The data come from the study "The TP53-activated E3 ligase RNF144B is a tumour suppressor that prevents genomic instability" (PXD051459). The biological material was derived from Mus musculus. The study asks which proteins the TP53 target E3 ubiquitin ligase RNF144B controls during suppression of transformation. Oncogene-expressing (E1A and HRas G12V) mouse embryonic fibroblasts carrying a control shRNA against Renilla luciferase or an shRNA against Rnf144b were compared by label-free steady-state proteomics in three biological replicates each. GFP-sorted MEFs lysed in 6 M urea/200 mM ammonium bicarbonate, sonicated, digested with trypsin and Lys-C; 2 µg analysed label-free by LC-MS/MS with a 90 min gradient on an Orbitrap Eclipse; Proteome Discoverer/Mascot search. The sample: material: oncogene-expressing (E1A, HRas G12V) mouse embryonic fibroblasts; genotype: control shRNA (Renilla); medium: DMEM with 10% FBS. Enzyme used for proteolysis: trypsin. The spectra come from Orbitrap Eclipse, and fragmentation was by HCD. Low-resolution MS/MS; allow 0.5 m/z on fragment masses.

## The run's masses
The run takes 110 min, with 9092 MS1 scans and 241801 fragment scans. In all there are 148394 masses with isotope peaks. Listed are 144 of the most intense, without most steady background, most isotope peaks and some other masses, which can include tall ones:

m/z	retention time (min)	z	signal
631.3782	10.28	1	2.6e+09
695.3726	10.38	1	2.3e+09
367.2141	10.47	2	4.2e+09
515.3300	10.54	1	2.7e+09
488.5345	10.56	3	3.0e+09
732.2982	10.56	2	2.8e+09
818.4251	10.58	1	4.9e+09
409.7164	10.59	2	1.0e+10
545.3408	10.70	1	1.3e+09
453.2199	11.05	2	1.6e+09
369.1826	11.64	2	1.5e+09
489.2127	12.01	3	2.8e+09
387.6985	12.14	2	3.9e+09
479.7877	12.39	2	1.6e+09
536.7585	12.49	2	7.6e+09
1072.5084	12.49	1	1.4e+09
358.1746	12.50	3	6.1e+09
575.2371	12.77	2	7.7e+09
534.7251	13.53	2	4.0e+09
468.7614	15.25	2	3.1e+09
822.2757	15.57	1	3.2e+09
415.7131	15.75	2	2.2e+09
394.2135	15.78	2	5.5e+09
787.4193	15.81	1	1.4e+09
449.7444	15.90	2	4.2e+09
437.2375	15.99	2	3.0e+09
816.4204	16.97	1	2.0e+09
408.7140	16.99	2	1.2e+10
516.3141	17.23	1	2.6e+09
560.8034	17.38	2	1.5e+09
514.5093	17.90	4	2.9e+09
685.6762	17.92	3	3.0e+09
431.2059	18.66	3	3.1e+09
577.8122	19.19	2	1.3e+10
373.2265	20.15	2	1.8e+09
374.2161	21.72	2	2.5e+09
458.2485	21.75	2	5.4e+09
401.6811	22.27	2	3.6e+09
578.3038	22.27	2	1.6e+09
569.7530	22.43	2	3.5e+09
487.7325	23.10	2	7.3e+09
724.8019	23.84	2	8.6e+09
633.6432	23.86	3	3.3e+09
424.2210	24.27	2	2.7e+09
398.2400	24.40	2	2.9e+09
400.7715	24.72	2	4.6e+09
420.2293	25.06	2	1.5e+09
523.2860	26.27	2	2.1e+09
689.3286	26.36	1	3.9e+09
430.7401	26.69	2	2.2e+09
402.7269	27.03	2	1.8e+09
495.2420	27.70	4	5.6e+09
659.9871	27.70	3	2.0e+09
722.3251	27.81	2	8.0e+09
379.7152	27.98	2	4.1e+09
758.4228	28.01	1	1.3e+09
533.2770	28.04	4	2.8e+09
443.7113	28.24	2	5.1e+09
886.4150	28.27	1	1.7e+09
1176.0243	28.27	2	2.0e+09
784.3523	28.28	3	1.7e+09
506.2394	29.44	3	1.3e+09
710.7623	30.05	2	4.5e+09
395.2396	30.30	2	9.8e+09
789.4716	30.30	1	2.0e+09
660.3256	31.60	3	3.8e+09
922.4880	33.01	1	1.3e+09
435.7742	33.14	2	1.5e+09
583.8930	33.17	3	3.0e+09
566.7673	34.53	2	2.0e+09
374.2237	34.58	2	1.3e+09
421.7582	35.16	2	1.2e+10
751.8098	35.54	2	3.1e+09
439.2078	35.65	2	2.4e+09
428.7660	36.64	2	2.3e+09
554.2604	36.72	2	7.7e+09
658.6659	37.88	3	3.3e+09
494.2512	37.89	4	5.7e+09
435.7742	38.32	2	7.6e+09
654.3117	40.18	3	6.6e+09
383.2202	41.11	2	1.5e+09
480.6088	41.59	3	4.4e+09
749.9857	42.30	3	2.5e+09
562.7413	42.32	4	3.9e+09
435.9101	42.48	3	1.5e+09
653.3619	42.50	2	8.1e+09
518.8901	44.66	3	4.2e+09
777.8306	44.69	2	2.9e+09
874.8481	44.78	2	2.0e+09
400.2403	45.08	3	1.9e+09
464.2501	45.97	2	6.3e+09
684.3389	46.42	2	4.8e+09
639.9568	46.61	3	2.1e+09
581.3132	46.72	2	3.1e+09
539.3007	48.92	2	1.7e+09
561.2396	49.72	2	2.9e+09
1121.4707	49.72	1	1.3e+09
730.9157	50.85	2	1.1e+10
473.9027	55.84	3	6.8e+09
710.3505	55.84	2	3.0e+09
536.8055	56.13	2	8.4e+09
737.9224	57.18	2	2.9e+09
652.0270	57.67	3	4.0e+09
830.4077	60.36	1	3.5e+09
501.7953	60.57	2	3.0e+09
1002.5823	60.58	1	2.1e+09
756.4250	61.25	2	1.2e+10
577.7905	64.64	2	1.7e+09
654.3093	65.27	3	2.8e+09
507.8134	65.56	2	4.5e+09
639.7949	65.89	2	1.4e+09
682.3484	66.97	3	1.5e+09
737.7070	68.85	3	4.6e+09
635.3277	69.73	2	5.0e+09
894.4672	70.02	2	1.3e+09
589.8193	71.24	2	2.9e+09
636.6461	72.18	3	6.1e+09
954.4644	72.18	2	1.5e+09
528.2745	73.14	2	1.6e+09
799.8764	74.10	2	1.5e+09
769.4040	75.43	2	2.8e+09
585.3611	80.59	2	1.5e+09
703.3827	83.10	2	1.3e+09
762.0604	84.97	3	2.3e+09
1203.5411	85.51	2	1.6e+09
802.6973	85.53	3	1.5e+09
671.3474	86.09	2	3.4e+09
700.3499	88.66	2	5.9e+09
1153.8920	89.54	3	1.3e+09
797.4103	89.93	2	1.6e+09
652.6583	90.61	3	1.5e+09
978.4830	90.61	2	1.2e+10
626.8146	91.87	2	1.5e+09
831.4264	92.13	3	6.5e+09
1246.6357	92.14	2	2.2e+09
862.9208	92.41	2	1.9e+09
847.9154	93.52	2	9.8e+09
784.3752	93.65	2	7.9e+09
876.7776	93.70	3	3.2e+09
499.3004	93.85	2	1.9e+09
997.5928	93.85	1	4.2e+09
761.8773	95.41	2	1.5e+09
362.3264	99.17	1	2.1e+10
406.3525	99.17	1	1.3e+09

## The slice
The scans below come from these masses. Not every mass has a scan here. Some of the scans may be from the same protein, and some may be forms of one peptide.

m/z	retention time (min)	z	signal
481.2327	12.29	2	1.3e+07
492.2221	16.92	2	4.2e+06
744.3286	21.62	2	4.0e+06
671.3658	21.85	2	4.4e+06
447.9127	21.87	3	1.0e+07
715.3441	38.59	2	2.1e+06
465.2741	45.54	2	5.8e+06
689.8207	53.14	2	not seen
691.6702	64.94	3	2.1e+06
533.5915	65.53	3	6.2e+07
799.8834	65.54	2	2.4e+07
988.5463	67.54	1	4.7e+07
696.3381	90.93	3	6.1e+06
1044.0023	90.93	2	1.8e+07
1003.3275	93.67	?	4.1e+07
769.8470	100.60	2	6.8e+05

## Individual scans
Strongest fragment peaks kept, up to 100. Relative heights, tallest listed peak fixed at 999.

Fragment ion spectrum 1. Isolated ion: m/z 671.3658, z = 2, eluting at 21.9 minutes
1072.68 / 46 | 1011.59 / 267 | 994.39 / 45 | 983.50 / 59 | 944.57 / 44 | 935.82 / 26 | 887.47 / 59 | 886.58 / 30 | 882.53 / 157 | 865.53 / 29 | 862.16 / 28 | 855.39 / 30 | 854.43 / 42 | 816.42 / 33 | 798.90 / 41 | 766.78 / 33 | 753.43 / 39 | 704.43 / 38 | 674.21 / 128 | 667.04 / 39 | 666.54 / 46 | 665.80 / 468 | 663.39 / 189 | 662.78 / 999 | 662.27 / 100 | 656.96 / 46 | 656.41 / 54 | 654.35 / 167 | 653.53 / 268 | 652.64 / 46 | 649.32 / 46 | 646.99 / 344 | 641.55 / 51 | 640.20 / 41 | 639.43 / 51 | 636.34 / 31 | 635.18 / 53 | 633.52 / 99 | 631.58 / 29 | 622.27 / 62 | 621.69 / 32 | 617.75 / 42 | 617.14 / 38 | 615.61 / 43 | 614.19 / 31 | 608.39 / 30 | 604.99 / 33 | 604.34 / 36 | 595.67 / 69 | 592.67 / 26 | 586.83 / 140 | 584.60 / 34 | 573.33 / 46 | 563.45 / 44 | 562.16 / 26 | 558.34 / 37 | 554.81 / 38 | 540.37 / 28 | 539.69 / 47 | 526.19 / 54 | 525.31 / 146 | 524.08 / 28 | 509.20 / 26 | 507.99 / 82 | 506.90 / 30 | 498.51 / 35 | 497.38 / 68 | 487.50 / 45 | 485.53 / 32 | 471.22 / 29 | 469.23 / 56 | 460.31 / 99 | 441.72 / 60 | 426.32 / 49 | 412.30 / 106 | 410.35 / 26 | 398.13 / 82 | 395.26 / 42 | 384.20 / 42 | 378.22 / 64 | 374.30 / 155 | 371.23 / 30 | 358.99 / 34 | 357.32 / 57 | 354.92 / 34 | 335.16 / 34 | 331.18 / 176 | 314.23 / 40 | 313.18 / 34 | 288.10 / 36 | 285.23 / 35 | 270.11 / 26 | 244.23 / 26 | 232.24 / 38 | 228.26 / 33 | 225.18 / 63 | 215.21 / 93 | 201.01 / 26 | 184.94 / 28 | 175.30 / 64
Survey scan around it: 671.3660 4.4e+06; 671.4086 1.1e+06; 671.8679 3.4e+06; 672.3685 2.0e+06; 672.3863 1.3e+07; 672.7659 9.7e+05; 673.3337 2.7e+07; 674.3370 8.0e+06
Best hit: RIQQLNEEVGR (confidence 99%)
Peak labels: 175.30 = y1 | 232.24 = y2 | 331.18 = y3 | 460.31 = y4 | 816.42 = y7 | 944.57 = y8 | 1072.68 = y9 | 398.13 = b3 | 639.43 = b5 | 753.43 = b6 | 882.53 = b7 | 1011.59 = b8 | 215.21 = y2-17 | 314.23 = y3-17 | 865.53 = b7-17 | 662.78 = precursor-18^2+

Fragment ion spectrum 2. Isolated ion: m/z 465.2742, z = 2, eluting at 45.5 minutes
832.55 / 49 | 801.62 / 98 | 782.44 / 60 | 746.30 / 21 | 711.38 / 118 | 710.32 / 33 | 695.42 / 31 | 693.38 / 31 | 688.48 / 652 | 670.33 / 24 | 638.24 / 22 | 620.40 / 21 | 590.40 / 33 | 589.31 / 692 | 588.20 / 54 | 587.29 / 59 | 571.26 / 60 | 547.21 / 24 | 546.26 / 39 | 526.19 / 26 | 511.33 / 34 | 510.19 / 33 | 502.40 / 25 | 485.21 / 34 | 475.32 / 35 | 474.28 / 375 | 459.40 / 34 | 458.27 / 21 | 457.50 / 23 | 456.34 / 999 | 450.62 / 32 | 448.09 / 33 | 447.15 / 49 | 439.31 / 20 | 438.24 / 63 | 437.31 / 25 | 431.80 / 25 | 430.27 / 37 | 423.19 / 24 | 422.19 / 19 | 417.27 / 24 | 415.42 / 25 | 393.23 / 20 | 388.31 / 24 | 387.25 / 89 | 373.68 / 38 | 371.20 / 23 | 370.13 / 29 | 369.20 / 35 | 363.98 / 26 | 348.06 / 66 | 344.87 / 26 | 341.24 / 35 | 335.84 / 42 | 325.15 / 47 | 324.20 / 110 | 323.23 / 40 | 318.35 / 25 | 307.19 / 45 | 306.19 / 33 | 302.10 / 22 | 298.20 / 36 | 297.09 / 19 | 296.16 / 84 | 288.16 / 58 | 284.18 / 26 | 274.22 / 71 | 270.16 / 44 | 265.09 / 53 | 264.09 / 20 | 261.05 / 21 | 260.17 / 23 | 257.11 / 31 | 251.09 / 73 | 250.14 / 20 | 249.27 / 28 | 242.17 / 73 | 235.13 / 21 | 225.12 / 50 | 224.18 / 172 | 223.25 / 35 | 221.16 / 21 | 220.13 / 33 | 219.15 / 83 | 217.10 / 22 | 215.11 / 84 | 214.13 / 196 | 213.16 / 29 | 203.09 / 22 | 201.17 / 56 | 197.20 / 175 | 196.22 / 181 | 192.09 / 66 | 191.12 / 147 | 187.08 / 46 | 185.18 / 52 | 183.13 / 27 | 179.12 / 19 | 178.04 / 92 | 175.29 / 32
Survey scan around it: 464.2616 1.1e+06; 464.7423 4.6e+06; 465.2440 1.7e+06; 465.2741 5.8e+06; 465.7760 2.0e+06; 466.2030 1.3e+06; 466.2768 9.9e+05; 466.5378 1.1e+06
Best hit: QLVDSIVR (confidence 99%)
Peak labels: 274.22 = y2 | 387.25 = y3 | 474.28 = y4 | 589.31 = y5 | 688.48 = y6 | 801.62 = y7 | 242.17 = b2 | 341.24 = b3 | 224.18 = b2-18 | 323.23 = b3-18 | 324.20 = b3-17 | 438.24 = b4-18 | 214.13 = a2 | 388.31 = y3 iso1 | 475.32 = y4 iso1 | 590.40 = y5 iso1

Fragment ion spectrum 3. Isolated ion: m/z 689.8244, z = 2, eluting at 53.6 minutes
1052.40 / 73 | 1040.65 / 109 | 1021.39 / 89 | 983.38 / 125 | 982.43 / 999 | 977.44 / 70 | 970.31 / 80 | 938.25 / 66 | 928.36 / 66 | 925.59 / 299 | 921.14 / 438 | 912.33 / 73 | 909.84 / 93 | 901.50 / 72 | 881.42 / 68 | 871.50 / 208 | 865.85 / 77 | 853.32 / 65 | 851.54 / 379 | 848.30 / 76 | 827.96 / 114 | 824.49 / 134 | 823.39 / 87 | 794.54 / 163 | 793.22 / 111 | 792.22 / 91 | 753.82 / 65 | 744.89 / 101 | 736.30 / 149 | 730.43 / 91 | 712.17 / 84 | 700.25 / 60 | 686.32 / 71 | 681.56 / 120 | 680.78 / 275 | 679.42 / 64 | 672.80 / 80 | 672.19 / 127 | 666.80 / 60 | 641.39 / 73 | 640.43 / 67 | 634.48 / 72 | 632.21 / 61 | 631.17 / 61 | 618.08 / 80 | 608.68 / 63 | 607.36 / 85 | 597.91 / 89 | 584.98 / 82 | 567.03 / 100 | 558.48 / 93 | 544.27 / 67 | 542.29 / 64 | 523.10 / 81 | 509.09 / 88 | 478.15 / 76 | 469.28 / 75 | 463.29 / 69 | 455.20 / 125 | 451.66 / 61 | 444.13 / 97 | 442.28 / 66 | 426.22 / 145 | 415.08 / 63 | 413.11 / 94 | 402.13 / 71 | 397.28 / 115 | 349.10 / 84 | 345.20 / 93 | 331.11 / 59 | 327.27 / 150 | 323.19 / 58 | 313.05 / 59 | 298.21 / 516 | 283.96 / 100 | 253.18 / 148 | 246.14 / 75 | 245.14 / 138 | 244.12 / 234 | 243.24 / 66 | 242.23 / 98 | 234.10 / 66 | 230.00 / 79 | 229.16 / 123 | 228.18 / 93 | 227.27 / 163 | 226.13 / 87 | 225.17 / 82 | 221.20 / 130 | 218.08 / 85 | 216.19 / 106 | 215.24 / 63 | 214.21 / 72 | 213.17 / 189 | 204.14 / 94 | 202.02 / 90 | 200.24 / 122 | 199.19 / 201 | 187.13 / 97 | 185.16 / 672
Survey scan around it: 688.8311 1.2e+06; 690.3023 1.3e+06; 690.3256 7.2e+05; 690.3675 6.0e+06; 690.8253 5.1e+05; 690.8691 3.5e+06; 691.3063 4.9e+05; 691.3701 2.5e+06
Best hit: ALLVMDEEEDSK (confidence 99%)
Peak labels: 234.10 = y2 | 349.10 = y3 | 478.15 = y4 | 607.36 = y5 | 736.30 = y6 | 851.54 = y7 | 426.22 = y7^2+ | 982.43 = y8 | 597.91 = y10^2+ | 185.16 = b2 | 298.21 = b3 | 397.28 = b4 | 901.50 = b8 | 216.19 = y2-18 | 331.11 = y3-18 | 680.78 = precursor-18^2+ | 983.38 = y8 iso1

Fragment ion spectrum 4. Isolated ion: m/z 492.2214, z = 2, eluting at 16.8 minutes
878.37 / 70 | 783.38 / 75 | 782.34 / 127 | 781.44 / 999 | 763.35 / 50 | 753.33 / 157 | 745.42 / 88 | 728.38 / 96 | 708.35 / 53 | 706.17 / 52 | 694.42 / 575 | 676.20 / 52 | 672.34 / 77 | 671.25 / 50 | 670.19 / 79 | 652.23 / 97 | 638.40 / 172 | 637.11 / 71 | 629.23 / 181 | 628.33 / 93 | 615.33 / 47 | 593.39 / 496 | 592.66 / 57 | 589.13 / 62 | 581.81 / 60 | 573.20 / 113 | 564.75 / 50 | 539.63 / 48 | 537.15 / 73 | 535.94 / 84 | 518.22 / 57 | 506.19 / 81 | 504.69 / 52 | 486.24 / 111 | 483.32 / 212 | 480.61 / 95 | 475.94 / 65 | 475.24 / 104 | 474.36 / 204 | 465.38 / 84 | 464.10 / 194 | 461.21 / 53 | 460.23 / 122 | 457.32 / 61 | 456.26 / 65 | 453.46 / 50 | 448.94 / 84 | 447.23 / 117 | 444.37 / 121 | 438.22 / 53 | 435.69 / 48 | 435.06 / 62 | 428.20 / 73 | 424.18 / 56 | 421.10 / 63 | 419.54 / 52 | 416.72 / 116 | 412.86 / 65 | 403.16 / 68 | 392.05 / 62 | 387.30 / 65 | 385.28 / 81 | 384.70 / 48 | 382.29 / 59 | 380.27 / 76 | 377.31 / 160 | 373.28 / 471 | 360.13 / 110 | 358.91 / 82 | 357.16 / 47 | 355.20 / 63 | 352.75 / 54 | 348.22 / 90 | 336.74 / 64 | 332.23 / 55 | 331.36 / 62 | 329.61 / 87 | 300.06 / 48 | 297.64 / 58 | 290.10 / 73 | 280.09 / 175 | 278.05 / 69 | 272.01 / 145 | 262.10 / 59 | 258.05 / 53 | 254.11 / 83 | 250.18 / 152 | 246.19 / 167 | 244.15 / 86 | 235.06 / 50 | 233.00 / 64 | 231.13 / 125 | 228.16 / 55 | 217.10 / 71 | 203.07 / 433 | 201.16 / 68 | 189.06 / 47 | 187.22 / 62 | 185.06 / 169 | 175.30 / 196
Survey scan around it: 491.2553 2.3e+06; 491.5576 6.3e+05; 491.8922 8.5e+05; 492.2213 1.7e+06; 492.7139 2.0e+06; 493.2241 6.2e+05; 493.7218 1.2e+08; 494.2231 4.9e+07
Best hit: DSSTSEMVK (confidence 99%)
Peak labels: 246.19 = y2 | 377.31 = y3 | 506.19 = y4 | 593.39 = y5 | 694.42 = y6 | 781.44 = y7 | 203.07 = b2 | 290.10 = b3 | 185.06 = b2-18 | 373.28 = b4-18 | 460.23 = b5-18 | 262.10 = a3 | 483.32 = precursor-18^2+ | 782.34 = y7 iso1

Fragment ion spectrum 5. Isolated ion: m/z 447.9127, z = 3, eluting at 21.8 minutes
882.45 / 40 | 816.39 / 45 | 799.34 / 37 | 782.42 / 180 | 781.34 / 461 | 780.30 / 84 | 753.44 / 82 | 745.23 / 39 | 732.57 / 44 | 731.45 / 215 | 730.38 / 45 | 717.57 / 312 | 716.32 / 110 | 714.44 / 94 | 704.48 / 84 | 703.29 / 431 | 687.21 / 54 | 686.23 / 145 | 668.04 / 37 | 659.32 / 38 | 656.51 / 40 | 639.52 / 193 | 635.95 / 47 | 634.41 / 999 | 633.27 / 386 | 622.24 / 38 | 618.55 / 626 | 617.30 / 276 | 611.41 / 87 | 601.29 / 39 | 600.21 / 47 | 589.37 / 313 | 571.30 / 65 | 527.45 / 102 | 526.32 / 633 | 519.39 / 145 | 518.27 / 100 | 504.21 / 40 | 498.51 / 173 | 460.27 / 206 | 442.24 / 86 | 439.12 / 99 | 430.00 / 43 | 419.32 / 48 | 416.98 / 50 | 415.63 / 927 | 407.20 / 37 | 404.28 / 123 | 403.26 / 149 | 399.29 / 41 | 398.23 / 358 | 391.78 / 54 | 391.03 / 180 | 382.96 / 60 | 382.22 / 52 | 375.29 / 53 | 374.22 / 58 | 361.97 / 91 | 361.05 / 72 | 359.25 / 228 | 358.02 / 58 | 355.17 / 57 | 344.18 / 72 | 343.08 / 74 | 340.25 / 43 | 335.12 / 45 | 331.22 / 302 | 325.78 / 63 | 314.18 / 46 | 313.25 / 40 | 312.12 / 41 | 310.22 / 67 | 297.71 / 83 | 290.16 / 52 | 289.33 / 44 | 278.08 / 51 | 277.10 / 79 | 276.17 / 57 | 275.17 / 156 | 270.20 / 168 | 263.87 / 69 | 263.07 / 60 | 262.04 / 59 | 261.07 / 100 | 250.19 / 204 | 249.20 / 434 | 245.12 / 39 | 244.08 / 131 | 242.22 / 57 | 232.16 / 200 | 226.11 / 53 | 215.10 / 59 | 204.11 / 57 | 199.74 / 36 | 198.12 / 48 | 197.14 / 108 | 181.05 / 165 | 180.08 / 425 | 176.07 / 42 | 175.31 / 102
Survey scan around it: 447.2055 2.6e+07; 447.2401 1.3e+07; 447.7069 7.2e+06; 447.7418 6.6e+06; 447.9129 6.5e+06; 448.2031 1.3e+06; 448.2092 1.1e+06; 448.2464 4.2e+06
The same neutral mass as scan 1, in a different charge state and at about the same time. Shared peaks include scan 1's b3, b5, b6, b7, y2, y3, y4 and y7.
Best hit: RIQQLNEEVGR (confidence 99%)
Peak labels: 232.16 = y2 | 331.22 = y3 | 460.27 = y4 | 589.37 = y5 | 703.29 = y6 | 816.39 = y7 | 270.20 = b2 | 398.23 = b3 | 526.32 = b4 | 639.52 = b5 | 753.44 = b6 | 882.45 = b7 | 215.10 = y2-17 | 314.18 = y3-17 | 242.22 = a2 | 399.29 = b3 iso1 | 527.45 = b4 iso1 | 704.48 = y6 iso1

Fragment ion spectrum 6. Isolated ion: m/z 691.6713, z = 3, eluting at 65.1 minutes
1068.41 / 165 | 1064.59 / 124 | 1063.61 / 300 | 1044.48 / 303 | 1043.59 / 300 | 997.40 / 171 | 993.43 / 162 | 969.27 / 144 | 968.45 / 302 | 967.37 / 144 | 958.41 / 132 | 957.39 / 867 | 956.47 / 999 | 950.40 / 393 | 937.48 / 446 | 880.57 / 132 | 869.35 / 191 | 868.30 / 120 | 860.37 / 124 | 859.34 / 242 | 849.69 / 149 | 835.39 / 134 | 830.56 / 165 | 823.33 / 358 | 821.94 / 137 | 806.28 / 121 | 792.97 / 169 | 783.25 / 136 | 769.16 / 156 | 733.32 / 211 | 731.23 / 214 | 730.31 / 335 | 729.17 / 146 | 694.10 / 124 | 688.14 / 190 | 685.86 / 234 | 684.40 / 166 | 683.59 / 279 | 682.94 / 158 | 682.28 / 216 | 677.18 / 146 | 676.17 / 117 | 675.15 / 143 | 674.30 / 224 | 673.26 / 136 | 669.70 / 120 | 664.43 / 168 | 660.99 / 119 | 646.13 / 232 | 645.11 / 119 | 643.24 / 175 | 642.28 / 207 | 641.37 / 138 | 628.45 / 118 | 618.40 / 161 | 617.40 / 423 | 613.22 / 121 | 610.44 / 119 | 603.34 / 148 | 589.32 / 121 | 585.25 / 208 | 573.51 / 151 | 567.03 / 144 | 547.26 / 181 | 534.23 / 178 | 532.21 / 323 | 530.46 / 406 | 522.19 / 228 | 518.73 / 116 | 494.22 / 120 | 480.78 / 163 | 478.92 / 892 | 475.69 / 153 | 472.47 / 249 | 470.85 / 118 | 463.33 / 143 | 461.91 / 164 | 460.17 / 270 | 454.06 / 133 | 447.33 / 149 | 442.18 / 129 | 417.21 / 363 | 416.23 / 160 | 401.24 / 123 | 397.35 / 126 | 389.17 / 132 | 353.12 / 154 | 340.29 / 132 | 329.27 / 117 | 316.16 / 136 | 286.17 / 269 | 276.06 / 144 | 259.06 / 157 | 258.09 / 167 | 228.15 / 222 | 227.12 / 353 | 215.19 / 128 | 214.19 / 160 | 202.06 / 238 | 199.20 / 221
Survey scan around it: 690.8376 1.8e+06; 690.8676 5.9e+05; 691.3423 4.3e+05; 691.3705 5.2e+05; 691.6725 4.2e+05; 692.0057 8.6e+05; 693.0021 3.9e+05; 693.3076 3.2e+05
Best hit: ETASTLVQEASPELSPEER (confidence 99%)
Peak labels: 530.46 = y4 | 617.40 = y5 | 730.31 = y6 | 859.34 = y7 | 956.47 = y8 | 478.92 = y8^2+ | 1043.59 = y9 | 389.17 = b4 | 603.34 = b6 | 830.56 = b8 | 729.17 = b14^2+ | 950.40 = b18^2+ | 618.40 = y5 iso1 | 860.37 = y7 iso1

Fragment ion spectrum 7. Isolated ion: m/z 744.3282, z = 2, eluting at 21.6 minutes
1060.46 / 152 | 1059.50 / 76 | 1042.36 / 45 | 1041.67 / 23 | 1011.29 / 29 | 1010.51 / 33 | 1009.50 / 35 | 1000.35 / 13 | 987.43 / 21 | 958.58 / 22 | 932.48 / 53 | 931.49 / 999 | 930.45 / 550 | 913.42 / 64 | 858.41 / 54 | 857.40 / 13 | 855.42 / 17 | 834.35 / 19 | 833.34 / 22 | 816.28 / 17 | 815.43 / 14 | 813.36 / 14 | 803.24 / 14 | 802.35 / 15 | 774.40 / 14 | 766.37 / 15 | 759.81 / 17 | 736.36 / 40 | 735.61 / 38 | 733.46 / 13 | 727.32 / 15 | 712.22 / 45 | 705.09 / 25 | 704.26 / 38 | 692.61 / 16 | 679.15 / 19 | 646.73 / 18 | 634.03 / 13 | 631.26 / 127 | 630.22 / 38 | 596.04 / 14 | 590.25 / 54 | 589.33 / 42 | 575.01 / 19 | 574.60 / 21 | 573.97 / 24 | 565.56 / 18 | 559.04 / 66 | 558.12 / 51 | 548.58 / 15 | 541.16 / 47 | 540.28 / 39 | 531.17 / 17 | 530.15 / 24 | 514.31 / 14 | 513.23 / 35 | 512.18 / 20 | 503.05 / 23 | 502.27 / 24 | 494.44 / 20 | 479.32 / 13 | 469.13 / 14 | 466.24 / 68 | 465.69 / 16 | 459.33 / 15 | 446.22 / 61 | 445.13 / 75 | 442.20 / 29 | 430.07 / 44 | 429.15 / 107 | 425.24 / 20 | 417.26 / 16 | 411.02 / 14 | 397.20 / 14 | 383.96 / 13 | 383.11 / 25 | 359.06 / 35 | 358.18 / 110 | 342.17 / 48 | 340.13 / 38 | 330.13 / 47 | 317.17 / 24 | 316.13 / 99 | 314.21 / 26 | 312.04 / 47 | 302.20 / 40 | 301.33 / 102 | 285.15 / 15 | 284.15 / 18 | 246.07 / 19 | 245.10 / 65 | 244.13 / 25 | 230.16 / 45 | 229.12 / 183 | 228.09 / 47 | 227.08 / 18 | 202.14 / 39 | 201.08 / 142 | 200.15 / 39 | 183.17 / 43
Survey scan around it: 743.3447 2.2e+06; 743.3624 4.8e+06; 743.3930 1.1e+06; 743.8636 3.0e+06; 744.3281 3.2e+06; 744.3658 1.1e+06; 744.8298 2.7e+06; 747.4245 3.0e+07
Best hit: LDEAEPEDSGGSPGK (confidence 99%)
Peak labels: 301.33 = y3 | 502.27 = y6 | 589.33 = y7 | 704.26 = y8 | 833.34 = y9 | 930.45 = y10 | 1059.50 = y11 | 229.12 = b2 | 358.18 = b3 | 429.15 = b4 | 913.42 = y10-17 | 340.13 = b3-18 | 540.28 = b5-18 | 201.08 = a2 | 330.13 = a3 | 359.06 = b3 iso1

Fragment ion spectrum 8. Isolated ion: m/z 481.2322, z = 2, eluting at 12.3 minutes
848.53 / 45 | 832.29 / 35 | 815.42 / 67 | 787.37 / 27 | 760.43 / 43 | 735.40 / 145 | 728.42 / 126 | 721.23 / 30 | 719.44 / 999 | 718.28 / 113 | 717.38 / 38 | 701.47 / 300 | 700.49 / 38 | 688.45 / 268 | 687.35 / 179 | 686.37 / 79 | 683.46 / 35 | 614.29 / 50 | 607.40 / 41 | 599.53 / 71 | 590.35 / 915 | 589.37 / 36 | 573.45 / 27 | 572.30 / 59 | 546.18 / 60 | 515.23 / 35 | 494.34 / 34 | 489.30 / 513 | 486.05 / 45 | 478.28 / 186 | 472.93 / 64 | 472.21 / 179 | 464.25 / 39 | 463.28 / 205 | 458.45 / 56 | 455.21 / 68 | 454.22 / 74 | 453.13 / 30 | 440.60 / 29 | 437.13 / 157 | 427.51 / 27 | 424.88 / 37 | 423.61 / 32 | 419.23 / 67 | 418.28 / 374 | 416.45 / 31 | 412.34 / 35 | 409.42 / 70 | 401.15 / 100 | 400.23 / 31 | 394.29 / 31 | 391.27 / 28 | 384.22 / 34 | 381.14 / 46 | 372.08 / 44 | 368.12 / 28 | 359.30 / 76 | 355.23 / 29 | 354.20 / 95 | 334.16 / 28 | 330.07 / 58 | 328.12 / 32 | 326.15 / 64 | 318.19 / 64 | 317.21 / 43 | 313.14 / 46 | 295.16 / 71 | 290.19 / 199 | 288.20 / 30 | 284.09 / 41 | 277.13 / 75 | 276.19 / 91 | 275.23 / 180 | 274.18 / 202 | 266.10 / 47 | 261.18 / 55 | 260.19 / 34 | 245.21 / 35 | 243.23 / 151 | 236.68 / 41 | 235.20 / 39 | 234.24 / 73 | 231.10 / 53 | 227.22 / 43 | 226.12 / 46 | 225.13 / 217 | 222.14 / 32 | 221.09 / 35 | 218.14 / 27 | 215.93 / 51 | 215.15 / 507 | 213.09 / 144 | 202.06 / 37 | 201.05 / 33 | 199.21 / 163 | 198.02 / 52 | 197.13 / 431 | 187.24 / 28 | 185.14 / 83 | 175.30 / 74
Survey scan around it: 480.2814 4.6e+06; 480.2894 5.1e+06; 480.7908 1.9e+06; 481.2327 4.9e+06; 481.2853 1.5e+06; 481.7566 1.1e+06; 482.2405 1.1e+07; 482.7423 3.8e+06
Best hit: ELETAQDR (confidence 99%)
Peak labels: 290.19 = y2 | 418.28 = y3 | 489.30 = y4 | 590.35 = y5 | 719.44 = y6 | 243.23 = b2 | 787.37 = b7 | 400.23 = y3-18 | 401.15 = y3-17 | 572.30 = y5-18 | 815.42 = y7-17 | 225.13 = b2-18 | 354.20 = b3-18 | 215.15 = a2 | 355.23 = b3-18 iso1 | 419.23 = y3 iso1 | 573.45 = y5-18 iso1

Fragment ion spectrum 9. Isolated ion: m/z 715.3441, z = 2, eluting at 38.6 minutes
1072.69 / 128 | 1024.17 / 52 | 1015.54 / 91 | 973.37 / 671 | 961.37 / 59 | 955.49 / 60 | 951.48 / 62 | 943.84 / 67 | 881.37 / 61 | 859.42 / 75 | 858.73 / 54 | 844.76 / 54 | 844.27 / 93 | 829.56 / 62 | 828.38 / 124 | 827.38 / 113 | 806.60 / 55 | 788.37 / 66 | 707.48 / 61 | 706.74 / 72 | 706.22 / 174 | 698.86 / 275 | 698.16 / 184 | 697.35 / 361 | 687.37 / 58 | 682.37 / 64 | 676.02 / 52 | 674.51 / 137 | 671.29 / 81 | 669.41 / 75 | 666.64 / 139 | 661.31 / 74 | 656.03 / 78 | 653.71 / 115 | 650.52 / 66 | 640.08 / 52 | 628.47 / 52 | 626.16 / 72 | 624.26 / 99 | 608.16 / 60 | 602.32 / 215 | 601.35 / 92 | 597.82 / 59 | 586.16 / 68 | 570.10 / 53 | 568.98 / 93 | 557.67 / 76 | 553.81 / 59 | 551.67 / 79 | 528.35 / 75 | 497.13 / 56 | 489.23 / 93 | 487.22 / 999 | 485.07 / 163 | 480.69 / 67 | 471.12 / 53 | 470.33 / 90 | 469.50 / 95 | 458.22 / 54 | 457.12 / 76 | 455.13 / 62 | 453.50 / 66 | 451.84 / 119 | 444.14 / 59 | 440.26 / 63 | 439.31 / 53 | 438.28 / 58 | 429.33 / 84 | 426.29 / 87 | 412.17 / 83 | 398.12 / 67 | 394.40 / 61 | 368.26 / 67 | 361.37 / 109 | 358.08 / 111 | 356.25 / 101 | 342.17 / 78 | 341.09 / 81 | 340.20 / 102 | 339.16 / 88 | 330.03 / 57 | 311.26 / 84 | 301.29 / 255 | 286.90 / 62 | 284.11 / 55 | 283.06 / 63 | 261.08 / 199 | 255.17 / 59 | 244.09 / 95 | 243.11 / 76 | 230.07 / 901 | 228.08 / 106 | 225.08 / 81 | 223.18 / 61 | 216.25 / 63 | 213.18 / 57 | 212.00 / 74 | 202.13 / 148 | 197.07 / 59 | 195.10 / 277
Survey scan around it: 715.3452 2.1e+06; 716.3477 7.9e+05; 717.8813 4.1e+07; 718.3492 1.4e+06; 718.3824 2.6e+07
Best hit: TQAGVEELDPENK (confidence 99%)
Peak labels: 261.08 = y2 | 487.22 = y4 | 602.32 = y5 | 844.27 = y7 | 973.37 = y8 | 230.07 = b2 | 358.08 = b4 | 457.12 = b5 | 586.16 = b6 | 828.38 = b8 | 243.11 = y2-18 | 244.09 = y2-17 | 827.38 = y7-17 | 955.49 = y8-18 | 212.00 = b2-18 | 283.06 = b3-18 | 340.20 = b4-18 | 440.26 = b5-17 | 202.13 = a2 | 697.35 = b7-18 or y6-18 | 706.22 = precursor-18^2+ | 829.56 = b8 iso1

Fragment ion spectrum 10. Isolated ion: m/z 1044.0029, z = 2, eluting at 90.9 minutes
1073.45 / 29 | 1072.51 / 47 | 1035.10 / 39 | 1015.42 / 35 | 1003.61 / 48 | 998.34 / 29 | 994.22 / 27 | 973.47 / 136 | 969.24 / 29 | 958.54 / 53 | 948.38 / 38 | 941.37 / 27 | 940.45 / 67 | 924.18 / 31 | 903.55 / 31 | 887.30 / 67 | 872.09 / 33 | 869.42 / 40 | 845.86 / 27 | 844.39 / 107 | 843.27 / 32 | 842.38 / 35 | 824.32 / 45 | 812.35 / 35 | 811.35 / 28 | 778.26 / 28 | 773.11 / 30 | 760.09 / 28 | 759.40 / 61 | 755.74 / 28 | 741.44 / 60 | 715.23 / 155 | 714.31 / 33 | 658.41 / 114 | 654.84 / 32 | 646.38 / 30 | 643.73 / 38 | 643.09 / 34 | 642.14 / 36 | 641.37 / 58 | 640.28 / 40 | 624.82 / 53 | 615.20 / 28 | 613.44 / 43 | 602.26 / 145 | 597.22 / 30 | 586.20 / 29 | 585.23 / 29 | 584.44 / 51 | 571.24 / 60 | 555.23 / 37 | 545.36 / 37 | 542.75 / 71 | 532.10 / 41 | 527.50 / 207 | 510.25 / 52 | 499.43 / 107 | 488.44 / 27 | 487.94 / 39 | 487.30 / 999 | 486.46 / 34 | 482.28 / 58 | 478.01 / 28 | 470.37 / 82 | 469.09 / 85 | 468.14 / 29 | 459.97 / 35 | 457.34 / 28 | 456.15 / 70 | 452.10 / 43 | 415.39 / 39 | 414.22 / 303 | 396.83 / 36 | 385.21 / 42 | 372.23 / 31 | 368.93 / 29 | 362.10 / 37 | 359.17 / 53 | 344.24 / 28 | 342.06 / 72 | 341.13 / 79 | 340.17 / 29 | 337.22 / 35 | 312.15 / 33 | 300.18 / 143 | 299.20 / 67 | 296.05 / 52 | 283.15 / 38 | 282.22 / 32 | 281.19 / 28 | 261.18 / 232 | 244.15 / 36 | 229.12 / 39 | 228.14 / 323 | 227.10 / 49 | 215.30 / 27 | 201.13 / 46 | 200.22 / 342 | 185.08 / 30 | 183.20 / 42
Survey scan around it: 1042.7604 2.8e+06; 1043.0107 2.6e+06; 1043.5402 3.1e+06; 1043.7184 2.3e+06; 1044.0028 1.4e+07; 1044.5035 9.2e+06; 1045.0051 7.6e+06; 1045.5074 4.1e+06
Against scan 9, the neutral mass is about 657.32 Da heavier. Recurring here: scan 9's y2, y4, y5, y7 and y8. Shifted by that mass: that scan's b4 to 1015.42 (b10 here).
Best hit: NIADLMTQAGVEELDPENK (confidence 99%)
Peak labels: 261.18 = y2 | 487.30 = y4 | 602.26 = y5 | 844.39 = y7 | 973.47 = y8 | 1072.51 = y9 | 228.14 = b2 | 299.20 = b3 | 414.22 = b4 | 658.41 = b6 | 759.40 = b7 | 958.54 = b9 | 1015.42 = b10 | 244.15 = y2-17 | 372.23 = y3-18 | 470.37 = y4-17 | 281.19 = b3-18 | 282.22 = b3-17 | 510.25 = b5-17 | 640.28 = b6-18 | 641.37 = b6-17 | 741.44 = b7-18 | 869.42 = b8-18 | 940.45 = b9-18 | 200.22 = a2 | 499.43 = a5 | 715.23 = y13^2+ or y6 | 415.39 = b4 iso1 | 1073.45 = y9 iso1

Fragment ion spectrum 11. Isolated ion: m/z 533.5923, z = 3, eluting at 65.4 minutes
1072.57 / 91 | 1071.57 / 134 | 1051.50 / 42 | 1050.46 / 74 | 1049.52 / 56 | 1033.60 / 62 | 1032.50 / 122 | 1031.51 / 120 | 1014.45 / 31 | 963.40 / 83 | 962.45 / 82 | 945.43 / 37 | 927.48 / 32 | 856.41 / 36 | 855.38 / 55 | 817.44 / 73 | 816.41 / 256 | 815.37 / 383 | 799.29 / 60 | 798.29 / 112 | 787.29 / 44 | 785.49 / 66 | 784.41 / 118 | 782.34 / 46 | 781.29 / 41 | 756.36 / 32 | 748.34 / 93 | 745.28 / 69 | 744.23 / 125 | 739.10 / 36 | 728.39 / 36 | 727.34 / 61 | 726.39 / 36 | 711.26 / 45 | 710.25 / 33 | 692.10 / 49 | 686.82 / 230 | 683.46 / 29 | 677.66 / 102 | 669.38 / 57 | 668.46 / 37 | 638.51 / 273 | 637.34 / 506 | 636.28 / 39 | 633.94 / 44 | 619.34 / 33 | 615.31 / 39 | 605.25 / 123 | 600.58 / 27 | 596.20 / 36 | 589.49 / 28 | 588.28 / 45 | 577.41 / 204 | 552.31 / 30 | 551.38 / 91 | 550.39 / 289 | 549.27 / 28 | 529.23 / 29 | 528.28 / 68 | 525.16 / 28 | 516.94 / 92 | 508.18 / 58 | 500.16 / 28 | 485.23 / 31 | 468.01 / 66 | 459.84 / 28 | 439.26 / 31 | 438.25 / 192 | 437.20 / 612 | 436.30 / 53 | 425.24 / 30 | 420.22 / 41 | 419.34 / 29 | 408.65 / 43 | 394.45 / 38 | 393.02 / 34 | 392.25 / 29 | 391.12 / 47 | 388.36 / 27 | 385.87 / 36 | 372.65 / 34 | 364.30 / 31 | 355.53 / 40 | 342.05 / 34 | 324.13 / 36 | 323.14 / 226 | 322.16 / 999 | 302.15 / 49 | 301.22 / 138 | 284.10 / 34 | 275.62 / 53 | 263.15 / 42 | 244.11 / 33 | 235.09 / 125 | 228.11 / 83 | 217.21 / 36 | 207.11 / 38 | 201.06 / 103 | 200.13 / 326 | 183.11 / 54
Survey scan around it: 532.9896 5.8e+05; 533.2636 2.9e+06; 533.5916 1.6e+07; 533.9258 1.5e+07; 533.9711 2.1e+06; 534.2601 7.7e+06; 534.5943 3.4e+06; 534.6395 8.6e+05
Best hit: NLYHSEAFSIN[+0.9840]FR (confidence 90%)
Peak labels: 322.16 = y2 | 437.20 = y3 | 550.39 = y4 | 637.34 = y5 | 784.41 = y6 | 855.38 = y7 | 1071.57 = y9 | 605.25 = y10^2+ | 228.11 = b2 | 391.12 = b3 | 528.28 = b4 | 615.31 = b5 | 744.23 = b6 | 372.65 = b6^2+ | 815.37 = b7 | 962.45 = b8 | 1049.52 = b9 | 619.34 = y5-18 | 200.13 = a2 | 438.25 = y3 iso1 | 529.23 = b4 iso1 | 551.38 = y4 iso1 | 638.51 = y5 iso1 | 745.28 = b6 iso1 | 785.49 = y6 iso1 | 816.41 = b7 iso1 | 856.41 = y7 iso1 | 1072.57 = y9 iso1

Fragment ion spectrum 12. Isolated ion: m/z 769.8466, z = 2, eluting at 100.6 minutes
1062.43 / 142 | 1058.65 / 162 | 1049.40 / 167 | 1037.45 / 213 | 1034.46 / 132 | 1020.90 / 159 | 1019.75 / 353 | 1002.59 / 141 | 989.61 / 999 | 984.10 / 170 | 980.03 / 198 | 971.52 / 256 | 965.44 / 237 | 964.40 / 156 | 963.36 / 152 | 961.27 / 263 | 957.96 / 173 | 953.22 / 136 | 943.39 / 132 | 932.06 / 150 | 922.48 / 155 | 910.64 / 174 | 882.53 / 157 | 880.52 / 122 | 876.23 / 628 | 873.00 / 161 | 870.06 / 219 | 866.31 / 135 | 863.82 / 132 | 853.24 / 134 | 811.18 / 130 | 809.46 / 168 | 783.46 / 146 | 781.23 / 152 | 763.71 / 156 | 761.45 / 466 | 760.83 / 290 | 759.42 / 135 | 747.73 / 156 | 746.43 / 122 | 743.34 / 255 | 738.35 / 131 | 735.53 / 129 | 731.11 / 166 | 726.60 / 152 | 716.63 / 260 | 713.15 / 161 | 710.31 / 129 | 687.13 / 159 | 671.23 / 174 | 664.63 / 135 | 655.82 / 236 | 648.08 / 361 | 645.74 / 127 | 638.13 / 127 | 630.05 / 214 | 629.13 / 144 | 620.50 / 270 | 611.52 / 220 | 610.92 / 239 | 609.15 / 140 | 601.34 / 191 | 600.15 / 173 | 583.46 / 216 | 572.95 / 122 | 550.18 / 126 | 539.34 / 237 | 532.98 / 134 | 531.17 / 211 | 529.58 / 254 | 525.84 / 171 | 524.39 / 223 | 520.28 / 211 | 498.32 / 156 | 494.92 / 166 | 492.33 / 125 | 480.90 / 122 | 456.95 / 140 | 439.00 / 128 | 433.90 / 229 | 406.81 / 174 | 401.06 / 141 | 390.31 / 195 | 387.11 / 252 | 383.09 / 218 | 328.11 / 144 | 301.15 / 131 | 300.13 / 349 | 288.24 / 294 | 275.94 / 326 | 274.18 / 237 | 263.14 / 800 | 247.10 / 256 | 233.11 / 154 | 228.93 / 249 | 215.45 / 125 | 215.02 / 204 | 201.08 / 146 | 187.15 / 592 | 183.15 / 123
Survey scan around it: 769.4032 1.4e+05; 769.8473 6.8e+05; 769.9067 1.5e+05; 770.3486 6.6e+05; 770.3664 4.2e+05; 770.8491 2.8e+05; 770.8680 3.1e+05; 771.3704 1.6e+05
Best hit: DC[+57.0215]GTDVLDLWTLM (confidence 98%)
Peak labels: 263.14 = y2 | 550.18 = y4 | 275.94 = b2 | 433.90 = b4 | 648.08 = b6 | 876.23 = b8 | 630.05 = b6-18 | 760.83 = precursor-18^2+

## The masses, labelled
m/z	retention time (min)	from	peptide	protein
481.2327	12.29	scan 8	ELETAQDR	Tpr
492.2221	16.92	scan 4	DSSTSEMVK	Esf1
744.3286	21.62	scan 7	LDEAEPEDSGGSPGK	Chlsn
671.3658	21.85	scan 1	RIQQLNEEVGR	Tpr
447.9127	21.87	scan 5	RIQQLNEEVGR	Tpr
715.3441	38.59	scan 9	TQAGVEELDPENK	Hsbp1
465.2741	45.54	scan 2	QLVDSIVR	Tpr
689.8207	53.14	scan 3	ALLVMDEEEDSK	Esf1
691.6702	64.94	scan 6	ETASTLVQEASPELSPEER	Chlsn
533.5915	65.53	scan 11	NLYHSEAFSIN[+0.9840]FR	SERPINA1 of Bos taurus, a contaminant
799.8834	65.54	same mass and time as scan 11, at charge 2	NLYHSEAFSIN[+0.9840]FR	SERPINA1 of Bos taurus, a contaminant
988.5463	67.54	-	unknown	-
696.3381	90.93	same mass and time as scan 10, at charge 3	NIADLMTQAGVEELDPENK	Hsbp1
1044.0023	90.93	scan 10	NIADLMTQAGVEELDPENK	Hsbp1
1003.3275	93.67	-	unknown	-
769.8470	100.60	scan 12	DC[+57.0215]GTDVLDLWTLM	Iah1

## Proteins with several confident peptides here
- Scans 1, 2, 5 and 8: 3 peptides of Nucleoprotein TPR (Tpr, F6ZDS4). These scans cover residues 172-179, 676-683 and 1441-1451 of its 2431 residues.
- Scans 3 and 4: 2 peptides of ESF1 homolog (Esf1, Q3V1V3). These scans cover residues 191-199 and 703-714 of its 845 residues.
- Scans 6 and 7: 2 peptides of Cholesin (Chlsn, Q9CXL3). These scans cover residues 38-56 and 169-183 of its 195 residues.
- Scans 9 and 10: 2 peptides of Heat shock factor-binding protein 1 (Hsbp1, Q9CQZ1). These scans cover residues 51-69 of its 76 residues.